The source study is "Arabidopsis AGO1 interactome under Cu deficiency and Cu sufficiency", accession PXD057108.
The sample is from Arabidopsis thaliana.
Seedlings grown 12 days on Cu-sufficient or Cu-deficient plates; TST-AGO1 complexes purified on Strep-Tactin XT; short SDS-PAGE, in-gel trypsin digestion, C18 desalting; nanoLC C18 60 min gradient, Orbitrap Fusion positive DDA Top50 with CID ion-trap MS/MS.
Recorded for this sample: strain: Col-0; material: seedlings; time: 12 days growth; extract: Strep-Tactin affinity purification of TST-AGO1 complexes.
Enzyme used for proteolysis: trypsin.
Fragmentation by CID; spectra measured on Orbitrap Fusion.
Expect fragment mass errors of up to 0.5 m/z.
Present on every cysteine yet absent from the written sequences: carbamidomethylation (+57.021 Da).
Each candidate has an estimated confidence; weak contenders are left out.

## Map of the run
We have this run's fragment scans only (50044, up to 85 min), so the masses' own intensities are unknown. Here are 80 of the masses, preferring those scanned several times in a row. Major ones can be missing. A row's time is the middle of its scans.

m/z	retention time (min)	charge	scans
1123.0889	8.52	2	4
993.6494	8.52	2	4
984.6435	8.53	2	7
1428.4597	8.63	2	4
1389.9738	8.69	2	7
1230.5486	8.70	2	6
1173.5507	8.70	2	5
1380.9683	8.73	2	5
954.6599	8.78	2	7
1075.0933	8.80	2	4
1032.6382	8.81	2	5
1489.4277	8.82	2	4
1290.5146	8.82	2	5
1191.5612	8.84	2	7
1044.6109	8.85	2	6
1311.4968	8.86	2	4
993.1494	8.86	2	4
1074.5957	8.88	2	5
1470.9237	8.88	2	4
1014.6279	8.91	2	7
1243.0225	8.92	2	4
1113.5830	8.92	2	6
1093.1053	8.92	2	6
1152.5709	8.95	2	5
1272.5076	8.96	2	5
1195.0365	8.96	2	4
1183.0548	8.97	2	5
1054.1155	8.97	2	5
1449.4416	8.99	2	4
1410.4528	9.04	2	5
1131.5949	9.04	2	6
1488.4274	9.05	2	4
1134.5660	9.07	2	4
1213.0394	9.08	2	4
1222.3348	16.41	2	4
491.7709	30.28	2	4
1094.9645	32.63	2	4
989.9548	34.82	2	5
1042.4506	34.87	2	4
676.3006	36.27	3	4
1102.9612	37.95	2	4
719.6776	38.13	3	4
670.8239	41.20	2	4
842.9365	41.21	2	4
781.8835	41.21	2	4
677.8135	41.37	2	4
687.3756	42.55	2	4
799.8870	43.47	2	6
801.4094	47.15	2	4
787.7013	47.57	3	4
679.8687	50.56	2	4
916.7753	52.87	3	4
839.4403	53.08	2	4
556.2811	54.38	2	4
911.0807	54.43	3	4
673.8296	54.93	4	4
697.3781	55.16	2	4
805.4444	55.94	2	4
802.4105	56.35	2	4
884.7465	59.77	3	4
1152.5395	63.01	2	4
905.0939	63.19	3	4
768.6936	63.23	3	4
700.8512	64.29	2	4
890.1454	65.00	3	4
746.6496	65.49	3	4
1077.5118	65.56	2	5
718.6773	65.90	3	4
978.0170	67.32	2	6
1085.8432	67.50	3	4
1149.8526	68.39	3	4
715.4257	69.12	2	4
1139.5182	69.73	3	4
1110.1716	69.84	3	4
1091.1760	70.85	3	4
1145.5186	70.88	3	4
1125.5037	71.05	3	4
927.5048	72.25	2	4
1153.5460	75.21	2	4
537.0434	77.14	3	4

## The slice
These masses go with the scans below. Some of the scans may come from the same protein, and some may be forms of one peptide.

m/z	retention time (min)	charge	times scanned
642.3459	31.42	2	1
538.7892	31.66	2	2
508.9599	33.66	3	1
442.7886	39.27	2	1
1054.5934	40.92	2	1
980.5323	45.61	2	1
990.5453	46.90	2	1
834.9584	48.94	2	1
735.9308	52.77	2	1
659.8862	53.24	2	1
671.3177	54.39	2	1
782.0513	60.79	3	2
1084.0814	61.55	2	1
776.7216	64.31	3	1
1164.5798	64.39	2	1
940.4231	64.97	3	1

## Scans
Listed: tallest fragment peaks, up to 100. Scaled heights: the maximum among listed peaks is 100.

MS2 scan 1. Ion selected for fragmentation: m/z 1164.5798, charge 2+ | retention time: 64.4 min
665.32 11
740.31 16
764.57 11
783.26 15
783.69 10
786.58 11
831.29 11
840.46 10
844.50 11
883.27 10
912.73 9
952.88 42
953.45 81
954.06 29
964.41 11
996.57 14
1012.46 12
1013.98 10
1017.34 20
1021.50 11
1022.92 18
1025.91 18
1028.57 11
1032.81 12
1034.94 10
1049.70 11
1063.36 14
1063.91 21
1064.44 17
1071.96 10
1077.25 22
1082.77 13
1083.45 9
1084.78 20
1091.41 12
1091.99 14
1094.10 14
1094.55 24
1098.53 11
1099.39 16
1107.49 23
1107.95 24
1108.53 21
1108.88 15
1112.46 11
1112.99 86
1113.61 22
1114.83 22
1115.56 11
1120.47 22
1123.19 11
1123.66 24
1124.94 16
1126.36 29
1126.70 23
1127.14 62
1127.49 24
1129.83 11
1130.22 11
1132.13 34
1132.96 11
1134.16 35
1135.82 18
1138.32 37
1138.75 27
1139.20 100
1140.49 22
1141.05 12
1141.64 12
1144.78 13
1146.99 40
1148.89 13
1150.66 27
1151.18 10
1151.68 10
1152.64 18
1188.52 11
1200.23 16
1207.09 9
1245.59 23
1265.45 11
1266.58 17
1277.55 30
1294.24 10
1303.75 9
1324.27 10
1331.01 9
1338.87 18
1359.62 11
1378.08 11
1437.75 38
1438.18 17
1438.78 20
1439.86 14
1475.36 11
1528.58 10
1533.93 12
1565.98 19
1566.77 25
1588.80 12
Assignments: {"y6": 740.31, "y13": 1437.75, "y14": 1565.98, "y17²⁺": 953.45, "b10": 1150.66, "b14": 1588.80}
Likeliest peptide: FFEPEIKGDSPELVEYIGMK - 90%

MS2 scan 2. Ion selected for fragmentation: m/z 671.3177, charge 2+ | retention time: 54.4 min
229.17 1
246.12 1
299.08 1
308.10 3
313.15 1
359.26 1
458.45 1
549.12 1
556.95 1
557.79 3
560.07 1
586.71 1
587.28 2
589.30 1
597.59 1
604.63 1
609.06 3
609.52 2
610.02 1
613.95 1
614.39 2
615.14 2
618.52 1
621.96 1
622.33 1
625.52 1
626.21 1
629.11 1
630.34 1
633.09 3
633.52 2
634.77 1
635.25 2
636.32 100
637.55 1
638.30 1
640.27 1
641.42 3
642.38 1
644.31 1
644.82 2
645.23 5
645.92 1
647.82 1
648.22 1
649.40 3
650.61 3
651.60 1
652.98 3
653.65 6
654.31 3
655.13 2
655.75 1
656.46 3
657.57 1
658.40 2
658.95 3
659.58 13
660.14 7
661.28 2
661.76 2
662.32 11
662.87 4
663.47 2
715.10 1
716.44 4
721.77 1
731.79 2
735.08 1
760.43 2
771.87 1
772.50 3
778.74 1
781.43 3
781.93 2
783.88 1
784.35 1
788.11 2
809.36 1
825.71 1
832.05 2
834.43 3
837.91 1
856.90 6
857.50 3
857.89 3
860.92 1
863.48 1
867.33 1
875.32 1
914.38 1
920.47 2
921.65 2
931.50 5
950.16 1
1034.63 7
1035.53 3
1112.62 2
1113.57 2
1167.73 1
Assignments: {"y6": 716.44, "y9": 1034.63, "b2": 308.10, "p-H2O²⁺": 662.32, "y9 iso1": 1035.53}
Likeliest peptide: FCNGFEEVLAR - 90%

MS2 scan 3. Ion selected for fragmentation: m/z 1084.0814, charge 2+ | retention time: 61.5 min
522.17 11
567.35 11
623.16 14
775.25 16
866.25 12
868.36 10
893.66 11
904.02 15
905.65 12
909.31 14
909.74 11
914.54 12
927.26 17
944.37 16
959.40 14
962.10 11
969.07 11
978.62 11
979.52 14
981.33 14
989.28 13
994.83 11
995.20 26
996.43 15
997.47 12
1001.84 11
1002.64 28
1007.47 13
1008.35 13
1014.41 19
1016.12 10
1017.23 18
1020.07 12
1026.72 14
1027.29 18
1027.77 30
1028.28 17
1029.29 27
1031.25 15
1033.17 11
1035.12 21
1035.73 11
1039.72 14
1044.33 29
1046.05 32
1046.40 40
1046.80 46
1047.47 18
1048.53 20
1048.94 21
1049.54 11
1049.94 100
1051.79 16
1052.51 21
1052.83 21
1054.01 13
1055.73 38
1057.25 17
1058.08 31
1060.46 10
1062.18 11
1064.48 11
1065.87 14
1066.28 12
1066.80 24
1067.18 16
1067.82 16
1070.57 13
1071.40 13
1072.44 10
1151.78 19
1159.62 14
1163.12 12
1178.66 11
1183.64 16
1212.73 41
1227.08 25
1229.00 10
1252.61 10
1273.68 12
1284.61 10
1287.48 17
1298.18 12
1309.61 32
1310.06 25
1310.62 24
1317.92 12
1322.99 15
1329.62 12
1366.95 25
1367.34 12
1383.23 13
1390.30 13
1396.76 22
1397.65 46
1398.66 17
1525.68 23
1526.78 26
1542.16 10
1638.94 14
Assignments: {"y4": 522.17, "y8": 978.62, "y9": 1049.94, "y10": 1212.73, "y11": 1309.61, "y12": 1396.76, "y13": 1525.68, "y14": 1638.94, "y18²⁺": 1027.77, "b12-H2O": 1284.61, "b14-H2O": 1526.78}
Likeliest peptide: ICIAALESPYALNKTFEVK - 90%

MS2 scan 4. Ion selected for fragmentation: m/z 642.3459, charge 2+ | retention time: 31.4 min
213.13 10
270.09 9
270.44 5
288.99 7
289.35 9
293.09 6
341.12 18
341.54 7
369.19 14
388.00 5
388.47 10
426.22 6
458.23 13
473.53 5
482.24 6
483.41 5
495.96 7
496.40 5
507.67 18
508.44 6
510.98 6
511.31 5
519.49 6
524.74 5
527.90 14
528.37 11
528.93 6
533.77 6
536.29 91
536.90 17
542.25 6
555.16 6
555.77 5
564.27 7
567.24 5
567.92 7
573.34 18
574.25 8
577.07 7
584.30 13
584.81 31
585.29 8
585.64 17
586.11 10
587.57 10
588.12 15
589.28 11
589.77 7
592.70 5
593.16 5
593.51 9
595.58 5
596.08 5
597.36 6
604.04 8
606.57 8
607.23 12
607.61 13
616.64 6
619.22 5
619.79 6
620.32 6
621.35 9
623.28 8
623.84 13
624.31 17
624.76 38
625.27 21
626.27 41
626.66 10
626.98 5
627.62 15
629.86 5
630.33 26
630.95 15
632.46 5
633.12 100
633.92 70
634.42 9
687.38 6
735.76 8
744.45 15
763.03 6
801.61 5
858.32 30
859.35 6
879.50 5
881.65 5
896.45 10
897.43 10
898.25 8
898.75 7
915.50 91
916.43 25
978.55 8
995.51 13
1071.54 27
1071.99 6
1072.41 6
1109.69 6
Assignments: {"y2": 289.35, "y3": 388.47, "y5": 573.34, "y6": 687.38, "y7": 744.45, "y9": 858.32, "y10": 915.50, "y10²⁺": 458.23, "y12": 1071.54, "y12²⁺": 536.29, "b2": 213.13, "b3": 270.09, "b4": 369.19, "b5": 426.22, "b8": 597.36, "b11": 896.45, "b12": 995.51, "b13": 1109.69, "b11-NH3": 879.50, "b12-NH3": 978.55, "p-H2O²⁺": 633.12, "y5 iso1": 574.25, "y9 iso1": 859.35, "y10 iso1": 916.43}
Likeliest peptide: VIGVGGGGNNAVNR - 99%

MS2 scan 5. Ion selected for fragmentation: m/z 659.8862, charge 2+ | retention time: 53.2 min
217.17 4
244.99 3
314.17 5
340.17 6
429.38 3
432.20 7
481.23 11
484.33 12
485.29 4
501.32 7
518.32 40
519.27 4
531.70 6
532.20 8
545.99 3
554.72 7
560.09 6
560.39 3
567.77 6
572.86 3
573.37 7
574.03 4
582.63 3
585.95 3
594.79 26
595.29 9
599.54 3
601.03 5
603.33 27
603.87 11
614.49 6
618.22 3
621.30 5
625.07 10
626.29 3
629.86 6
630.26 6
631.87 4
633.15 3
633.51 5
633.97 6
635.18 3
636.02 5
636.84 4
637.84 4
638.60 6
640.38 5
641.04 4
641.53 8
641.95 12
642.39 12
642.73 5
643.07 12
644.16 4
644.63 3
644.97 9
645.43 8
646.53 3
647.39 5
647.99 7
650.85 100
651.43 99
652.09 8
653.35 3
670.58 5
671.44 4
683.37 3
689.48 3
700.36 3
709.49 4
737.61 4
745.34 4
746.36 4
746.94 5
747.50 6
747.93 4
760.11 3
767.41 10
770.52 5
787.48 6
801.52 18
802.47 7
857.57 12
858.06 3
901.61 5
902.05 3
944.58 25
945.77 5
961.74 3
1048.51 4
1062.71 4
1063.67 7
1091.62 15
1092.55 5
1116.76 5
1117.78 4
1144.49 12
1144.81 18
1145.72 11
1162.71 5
Assignments: {"y4": 518.32, "y6": 787.48, "y8²⁺": 481.23, "y10²⁺": 603.33, "b5": 532.20, "b6": 645.43, "b7": 801.52, "b10": 1144.81, "y4-NH3": 501.32, "y6-NH3": 770.52, "y7-NH3": 857.57, "y8-NH3": 944.58, "y9-NH3": 1091.62, "b3-H2O": 340.17, "p-H2O²⁺": 650.85, "y4 iso1": 519.27, "b6 iso1": 646.53, "b7 iso1": 802.47, "y8-NH3 iso1": 945.77, "y9-NH3 iso1": 1092.55, "b10 iso1": 1145.72}
Likeliest peptide: LPFSSLRPVFR - 99%

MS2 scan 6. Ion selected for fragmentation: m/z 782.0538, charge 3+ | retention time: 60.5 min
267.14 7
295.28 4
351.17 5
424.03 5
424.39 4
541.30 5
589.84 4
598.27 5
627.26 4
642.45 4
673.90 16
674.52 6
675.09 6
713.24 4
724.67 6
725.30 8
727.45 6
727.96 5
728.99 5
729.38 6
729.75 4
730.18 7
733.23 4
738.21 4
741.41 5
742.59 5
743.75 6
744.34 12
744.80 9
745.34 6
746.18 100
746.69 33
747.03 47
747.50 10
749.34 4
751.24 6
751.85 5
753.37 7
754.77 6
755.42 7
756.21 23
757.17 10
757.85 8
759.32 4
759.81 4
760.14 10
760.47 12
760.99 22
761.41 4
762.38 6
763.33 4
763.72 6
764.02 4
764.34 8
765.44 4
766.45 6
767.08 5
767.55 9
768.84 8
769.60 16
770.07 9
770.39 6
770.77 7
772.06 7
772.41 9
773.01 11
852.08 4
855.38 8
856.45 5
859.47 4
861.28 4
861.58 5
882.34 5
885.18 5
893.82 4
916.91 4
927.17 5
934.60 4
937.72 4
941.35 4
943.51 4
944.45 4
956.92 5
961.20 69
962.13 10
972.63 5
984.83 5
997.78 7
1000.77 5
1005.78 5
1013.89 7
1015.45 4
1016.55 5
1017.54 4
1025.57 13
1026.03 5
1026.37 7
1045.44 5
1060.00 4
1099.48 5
Assignments: {"y3": 351.17, "y5": 627.26, "y6": 756.21, "y7": 855.38, "y17²⁺": 961.20, "y18²⁺": 1025.57, "b2": 295.28, "y6 iso1": 757.17, "y7 iso1": 856.45}
Likeliest peptide: FFEPEIKGDSPELVEYIGM[+15.9949]K - 99%

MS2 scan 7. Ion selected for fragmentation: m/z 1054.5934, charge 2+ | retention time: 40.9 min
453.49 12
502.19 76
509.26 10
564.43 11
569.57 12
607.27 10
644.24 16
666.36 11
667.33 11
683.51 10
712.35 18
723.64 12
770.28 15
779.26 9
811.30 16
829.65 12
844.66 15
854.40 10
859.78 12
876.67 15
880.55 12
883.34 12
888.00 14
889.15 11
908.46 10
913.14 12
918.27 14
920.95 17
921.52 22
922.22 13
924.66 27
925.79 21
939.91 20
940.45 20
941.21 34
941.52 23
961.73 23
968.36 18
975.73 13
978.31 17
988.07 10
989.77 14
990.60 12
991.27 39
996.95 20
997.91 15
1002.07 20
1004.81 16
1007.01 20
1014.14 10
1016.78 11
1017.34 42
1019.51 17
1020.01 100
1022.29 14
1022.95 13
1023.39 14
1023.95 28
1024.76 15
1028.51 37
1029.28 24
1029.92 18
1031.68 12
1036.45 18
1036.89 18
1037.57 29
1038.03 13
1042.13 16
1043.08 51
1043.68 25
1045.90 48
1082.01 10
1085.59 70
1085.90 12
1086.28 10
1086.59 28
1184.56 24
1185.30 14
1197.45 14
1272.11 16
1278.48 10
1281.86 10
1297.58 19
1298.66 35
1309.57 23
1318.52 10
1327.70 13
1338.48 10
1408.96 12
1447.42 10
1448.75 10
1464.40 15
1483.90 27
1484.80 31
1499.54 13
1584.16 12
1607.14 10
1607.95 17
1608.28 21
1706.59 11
Assignments: {"y4": 502.19, "y9": 1028.51, "y10": 1085.59, "y11": 1184.56, "y12": 1297.58, "y14": 1483.90, "y18²⁺": 941.21, "b7": 712.35, "b9": 924.66, "b16": 1607.14, "b5-NH3": 509.26, "p-H2O²⁺": 1045.90, "y14 iso1": 1484.80}
Likeliest peptide: KVINAVSVIVGPKEGDTPER - 99%

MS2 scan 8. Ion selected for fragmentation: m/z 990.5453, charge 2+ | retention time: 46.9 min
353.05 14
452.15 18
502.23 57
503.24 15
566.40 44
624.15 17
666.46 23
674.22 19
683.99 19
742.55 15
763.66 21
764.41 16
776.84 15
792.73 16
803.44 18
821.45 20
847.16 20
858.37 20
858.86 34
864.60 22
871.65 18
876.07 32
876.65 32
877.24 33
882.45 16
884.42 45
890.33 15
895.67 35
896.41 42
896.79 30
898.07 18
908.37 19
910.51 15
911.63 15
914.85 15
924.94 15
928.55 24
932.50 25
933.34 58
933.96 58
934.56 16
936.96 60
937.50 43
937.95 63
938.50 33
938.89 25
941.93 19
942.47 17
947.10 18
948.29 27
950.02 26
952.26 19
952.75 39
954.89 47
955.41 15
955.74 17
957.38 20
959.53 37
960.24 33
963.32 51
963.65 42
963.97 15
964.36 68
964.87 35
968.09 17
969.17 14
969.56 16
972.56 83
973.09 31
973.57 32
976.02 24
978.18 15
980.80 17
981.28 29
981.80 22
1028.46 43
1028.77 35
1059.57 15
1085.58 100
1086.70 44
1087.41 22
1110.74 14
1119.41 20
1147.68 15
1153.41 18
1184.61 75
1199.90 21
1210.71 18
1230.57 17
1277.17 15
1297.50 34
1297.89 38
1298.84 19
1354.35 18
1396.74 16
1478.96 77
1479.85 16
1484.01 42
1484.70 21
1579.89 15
Relative to scan 7, the neutral mass is about 128.10 Da lighter. The peaks in common include scan 7's y4, y9, y10, y11, y12 and y14. Shifted by that mass: that scan's b16 to 1478.96 (b15 here).
Assignments: {"y4": 502.23, "y7": 803.44, "y9": 1028.46, "y10": 1085.58, "y11": 1184.61, "y12": 1297.89, "y13": 1396.74, "y14": 1484.01, "y14²⁺": 742.55, "b9": 895.67, "b10": 952.75, "b15": 1478.96, "b16": 1579.89, "b6-H2O": 566.40, "b7-NH3": 666.46, "p-H2O²⁺": 981.80, "y4 iso1": 503.24, "y10 iso1": 1086.70, "y12 iso1": 1298.84, "b15 iso1": 1479.85}
Likeliest peptide: VINAVSVIVGPKEGDTPER - 99%

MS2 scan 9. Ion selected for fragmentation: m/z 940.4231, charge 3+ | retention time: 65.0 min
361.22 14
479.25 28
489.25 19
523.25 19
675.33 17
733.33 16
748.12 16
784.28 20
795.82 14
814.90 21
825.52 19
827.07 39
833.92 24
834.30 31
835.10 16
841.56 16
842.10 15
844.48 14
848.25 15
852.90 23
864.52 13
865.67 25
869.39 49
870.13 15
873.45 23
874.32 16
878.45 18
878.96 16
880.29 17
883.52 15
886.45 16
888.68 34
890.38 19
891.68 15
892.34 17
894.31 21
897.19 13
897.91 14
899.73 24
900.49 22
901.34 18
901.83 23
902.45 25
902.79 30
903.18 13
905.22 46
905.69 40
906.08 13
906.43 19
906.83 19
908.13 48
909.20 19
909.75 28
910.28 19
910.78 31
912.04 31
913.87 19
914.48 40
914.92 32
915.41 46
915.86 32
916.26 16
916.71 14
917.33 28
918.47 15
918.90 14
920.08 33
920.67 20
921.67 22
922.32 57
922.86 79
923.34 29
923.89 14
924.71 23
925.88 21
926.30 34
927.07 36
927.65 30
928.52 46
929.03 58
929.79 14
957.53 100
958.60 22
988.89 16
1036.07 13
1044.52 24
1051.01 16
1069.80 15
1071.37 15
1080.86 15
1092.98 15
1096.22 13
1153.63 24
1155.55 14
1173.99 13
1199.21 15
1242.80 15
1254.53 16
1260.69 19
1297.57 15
Assignments: {"y3": 361.22, "y4": 489.25, "y5": 675.33, "y8": 957.53, "y9": 1044.52, "y11": 1260.69, "y13²⁺": 748.12, "y15²⁺": 833.92, "y16²⁺": 915.41, "b6": 733.33, "b10": 1153.63, "b11": 1254.53, "b16²⁺": 888.68, "b17-H2O²⁺": 922.86, "y8 iso1": 958.60}
Likeliest peptide: TSQDWDTVGYTASFDTSPGQWQSVR - 99%

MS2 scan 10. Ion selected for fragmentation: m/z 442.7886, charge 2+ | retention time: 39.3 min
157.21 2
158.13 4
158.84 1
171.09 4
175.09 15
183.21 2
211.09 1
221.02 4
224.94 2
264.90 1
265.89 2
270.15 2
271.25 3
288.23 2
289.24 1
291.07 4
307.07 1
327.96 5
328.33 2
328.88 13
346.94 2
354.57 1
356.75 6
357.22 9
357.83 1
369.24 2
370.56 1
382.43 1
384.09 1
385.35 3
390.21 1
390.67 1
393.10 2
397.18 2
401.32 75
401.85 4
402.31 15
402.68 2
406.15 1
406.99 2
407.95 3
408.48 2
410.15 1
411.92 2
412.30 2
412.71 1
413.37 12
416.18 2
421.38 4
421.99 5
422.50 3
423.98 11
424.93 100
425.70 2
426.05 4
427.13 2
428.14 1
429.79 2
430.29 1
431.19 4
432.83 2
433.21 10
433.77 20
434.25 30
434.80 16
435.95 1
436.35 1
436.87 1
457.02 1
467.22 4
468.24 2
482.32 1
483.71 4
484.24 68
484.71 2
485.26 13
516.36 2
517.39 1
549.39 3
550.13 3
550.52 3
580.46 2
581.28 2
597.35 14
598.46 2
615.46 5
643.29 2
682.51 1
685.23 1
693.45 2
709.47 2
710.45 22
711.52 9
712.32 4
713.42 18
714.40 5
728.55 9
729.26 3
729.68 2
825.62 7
Assignments: {"y1": 175.09, "y2": 288.23, "y3": 401.32, "y5": 615.46, "y6": 728.55, "b4": 484.24, "b5": 597.35, "b6": 710.45, "y1-NH3": 158.13, "y2-NH3": 271.25, "b4-NH3": 467.22, "b6-NH3": 693.45, "p-H2O²⁺": 434.25, "b4-NH3 iso1": 468.24, "b5 iso1": 598.46, "b6 iso1": 711.52}
Likeliest peptide: RIVDILR - 99%

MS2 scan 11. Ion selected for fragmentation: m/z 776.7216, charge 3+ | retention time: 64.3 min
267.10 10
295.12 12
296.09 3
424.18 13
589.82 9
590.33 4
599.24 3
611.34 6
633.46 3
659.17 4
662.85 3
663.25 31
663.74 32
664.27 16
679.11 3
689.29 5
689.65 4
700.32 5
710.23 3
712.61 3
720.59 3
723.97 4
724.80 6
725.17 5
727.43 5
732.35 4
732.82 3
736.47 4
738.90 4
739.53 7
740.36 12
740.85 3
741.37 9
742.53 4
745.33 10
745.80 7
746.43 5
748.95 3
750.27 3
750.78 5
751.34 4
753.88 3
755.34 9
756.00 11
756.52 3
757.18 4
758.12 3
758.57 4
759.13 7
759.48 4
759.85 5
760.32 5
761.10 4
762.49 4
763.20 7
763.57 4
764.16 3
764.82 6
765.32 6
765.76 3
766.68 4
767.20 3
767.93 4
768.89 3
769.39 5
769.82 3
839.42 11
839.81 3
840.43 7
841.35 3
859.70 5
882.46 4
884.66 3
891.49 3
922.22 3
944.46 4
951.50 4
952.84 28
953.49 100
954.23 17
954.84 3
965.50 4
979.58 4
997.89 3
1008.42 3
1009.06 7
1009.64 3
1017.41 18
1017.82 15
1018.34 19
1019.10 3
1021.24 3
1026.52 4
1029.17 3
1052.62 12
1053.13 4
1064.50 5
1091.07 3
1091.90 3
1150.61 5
Against scan 6, the neutral mass is about 16.00 Da lighter. The peaks in common include that scan's b2. Moved by the same mass, divided by the ion's charge: scan 6's y5 to 611.34, y6 to 740.36, y7 to 839.42, y17²⁺ to 952.84, y18²⁺ to 1017.82.
Assignments: {"y5": 611.34, "y6": 740.36, "y7": 839.42, "y10²⁺": 589.82, "y17²⁺": 952.84, "y18²⁺": 1017.82, "y19²⁺": 1091.07, "b2": 295.12, "b3": 424.18, "b7": 891.49, "b10": 1150.61, "a2": 267.10, "b13²⁺ or b6-H2O": 745.33}
Likeliest peptide: FFEPEIKGDSPELVEYIGMK - 99%

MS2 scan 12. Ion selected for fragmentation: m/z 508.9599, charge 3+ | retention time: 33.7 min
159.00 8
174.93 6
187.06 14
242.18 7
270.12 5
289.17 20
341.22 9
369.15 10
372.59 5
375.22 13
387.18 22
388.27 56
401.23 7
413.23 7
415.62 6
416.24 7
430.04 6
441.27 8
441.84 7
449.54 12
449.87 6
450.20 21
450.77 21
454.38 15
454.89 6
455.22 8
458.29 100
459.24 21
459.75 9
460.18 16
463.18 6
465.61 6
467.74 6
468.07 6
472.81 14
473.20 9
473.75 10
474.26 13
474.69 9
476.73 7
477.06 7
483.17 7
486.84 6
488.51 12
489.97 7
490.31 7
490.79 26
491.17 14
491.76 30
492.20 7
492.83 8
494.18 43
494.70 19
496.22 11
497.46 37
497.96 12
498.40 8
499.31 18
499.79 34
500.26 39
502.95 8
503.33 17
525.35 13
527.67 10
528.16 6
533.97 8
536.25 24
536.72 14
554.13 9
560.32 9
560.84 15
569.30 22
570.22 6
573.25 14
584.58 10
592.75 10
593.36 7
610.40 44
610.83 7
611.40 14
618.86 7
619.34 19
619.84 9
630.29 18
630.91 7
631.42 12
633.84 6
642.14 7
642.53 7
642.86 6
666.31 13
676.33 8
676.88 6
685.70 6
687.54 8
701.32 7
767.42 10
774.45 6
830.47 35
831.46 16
Relative to scan 4, this peptide measures about 241.18 Da heavier. Shared peaks include that scan's y2, y3, y5, y6, y10²⁺ and y12²⁺. Shifted by that mass: scan 4's b2 to 454.38 (b4 here), b4 to 610.40 (b6 here).
Assignments: {"y2": 289.17, "y3": 388.27, "y5": 573.25, "y6": 687.54, "y8²⁺": 401.23, "y10²⁺": 458.29, "y12²⁺": 536.25, "y13²⁺": 592.75, "y14²⁺": 642.53, "b2": 242.18, "b3": 341.22, "b4": 454.38, "b6": 610.40, "b11²⁺": 476.73, "b12²⁺": 533.97, "b13²⁺": 569.30, "b14²⁺": 618.86, "y4-H2O": 441.27}
Likeliest peptide: IKVIGVGGGGNNAVNR - 99%

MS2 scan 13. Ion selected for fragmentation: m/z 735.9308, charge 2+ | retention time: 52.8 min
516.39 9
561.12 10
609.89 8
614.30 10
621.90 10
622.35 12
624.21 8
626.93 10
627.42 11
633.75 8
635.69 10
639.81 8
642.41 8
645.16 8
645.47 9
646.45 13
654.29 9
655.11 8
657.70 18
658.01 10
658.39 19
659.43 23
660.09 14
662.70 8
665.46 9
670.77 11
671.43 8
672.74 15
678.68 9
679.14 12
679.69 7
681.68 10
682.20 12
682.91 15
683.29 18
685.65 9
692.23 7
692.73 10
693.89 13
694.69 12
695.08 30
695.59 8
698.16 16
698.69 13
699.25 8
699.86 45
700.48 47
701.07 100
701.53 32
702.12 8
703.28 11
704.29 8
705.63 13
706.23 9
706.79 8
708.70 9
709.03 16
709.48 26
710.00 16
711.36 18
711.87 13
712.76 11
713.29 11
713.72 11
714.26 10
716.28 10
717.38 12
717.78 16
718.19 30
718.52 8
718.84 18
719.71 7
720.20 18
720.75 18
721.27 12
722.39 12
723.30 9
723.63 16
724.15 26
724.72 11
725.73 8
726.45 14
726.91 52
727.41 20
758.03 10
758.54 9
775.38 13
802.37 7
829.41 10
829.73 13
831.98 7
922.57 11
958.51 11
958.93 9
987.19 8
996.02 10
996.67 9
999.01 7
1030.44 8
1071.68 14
Assignments: {"y4": 516.39, "y5": 645.47, "y6": 758.54, "y7": 829.41, "y8": 958.51, "y9": 1071.68, "b6": 642.41, "b7": 713.29, "b6-H2O": 624.21, "p-H2O²⁺": 726.91}
Likeliest peptide: SLQALEAIEKLQK - 90%

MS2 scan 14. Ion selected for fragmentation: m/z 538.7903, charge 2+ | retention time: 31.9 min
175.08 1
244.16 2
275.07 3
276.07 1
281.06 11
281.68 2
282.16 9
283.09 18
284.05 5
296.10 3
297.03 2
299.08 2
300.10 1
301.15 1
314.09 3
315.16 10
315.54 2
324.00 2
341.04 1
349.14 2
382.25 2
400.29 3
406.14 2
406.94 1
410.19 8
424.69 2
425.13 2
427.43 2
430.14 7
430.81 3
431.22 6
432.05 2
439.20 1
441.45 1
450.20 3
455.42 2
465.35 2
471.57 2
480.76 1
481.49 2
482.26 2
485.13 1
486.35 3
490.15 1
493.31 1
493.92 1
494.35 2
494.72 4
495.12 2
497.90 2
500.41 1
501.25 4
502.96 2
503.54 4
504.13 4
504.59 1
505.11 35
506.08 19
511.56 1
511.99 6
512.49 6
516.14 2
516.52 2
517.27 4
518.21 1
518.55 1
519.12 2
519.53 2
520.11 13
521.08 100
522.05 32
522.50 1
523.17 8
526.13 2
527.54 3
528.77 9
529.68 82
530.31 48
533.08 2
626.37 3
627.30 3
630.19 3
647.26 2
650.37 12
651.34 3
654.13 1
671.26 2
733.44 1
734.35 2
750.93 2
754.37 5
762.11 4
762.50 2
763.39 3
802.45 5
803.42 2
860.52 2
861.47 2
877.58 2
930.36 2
Assignments: {"y3": 349.14, "y4": 450.20, "y6": 650.37, "y7": 763.39, "b3": 314.09, "y5-NH3": 520.11, "y8-NH3": 860.52, "b3-H2O": 296.10, "b4-NH3": 410.19, "p-H2O²⁺": 529.68, "y6 iso1": 651.34}
Likeliest peptide: QANILSTSSR - 55%

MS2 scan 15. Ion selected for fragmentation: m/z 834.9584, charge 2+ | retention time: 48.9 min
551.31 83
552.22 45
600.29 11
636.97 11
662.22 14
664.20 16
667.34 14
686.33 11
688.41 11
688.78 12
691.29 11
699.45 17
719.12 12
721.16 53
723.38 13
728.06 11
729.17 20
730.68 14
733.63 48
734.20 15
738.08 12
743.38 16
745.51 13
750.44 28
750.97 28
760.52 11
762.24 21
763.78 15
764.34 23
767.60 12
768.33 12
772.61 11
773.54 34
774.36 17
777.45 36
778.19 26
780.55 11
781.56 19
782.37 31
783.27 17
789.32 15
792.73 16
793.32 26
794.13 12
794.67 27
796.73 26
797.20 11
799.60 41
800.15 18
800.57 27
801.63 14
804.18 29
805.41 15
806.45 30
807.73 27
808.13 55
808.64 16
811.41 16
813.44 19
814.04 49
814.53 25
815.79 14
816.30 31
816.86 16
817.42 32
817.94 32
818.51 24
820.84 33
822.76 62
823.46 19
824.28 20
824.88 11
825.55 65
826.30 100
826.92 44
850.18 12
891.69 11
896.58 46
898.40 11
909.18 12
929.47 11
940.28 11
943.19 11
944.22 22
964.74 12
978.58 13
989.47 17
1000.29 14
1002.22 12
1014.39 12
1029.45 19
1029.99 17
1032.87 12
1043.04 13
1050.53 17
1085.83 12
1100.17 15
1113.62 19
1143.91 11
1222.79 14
Assignments: {"y8": 773.54, "b7": 781.56, "b8": 896.58, "b12": 1222.79, "b14²⁺": 733.63, "p-H2O²⁺": 826.30, "y8 iso1": 774.36}
Likeliest peptide: NLINAVRDGVGLENGK - 90%

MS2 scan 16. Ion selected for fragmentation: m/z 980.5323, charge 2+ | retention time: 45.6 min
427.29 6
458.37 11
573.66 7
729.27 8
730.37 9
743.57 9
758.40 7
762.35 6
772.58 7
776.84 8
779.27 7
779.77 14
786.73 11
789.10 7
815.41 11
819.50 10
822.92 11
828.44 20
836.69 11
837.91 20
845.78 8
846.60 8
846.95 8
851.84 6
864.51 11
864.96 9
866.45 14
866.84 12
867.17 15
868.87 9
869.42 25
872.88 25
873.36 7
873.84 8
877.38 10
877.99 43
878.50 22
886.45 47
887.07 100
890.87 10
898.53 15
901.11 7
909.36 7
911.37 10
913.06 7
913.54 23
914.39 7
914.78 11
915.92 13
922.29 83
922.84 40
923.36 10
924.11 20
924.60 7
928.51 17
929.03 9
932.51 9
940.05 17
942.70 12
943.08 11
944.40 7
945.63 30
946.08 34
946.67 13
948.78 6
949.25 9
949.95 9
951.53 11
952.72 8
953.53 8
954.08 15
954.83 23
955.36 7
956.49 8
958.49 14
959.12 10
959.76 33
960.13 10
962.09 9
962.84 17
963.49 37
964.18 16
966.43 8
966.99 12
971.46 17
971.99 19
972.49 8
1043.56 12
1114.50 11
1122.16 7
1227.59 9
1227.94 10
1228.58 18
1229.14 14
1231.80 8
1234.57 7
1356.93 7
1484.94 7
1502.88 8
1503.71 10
Assignments: {"y8": 846.60, "y12": 1231.80, "y15": 1502.88, "b4": 458.37, "b7": 729.27, "b10": 1043.56, "b11": 1114.50, "b12": 1227.59, "b13": 1356.93, "b17²⁺": 886.45, "b18²⁺": 922.29, "a8": 758.40, "p-H2O²⁺": 971.46, "y15 iso1": 1503.71}
Likeliest peptide: TLKDGITGKEALEQSTVAV - 99%

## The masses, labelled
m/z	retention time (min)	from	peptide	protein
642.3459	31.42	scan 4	VIGVGGGGNNAVNR	FTSZ1
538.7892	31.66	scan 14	QANILSTSSR (uncertain)	PPD1, if the peptide is right
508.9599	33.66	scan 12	IKVIGVGGGGNNAVNR	FTSZ1
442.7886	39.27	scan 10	RIVDILR	NAD(P)-binding Rossmann-fold superfamily protein (F4JRN8)
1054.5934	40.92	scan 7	KVINAVSVIVGPKEGDTPER	NAD(P)-binding Rossmann-fold superfamily protein (F4JRN8)
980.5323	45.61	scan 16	TLKDGITGKEALEQSTVAV	a variant or close relative of NAD(P)-binding Rossmann-fold superfamily protein (F4JRN8)
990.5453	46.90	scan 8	VINAVSVIVGPKEGDTPER	NAD(P)-binding Rossmann-fold superfamily protein (F4JRN8)
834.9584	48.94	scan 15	NLINAVRDGVGLENGK	NAD(P)-binding Rossmann-fold superfamily protein (F4JRN8)
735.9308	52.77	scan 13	SLQALEAIEKLQK	FTSZ1
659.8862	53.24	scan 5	LPFSSLRPVFR	NAD(P)-binding Rossmann-fold superfamily protein (F4JRN8)
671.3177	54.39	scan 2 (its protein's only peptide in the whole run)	FCNGFEEVLAR	RGLG1 (rests on one peptide)
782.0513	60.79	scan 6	FFEPEIKGDSPELVEYIGM[+15.9949]K	NAD(P)-binding Rossmann-fold superfamily protein (F4JRN8)
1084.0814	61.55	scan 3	ICIAALESPYALNKTFEVK	NAD(P)-binding Rossmann-fold superfamily protein (F4JRN8)
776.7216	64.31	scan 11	FFEPEIKGDSPELVEYIGMK	NAD(P)-binding Rossmann-fold superfamily protein (F4JRN8)
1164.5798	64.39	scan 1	FFEPEIKGDSPELVEYIGMK	NAD(P)-binding Rossmann-fold superfamily protein (F4JRN8)
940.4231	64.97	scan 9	TSQDWDTVGYTASFDTSPGQWQSVR	NAD(P)-binding Rossmann-fold superfamily protein (F4JRN8)

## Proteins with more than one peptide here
- Scans 1, 3, 5, 6, 7, 8, 9, 10, 11, 15 and 16: 9 peptides of NAD(P)-binding Rossmann-fold superfamily protein (At4g18810, F4JRN8) or of its close relatives.
- Scans 4, 12 and 13: 3 peptides of Cell division protein FtsZ homolog 1, chloroplastic (FTSZ1, Q42545). These scans cover residues 76-91 and 206-218 of its 433 residues.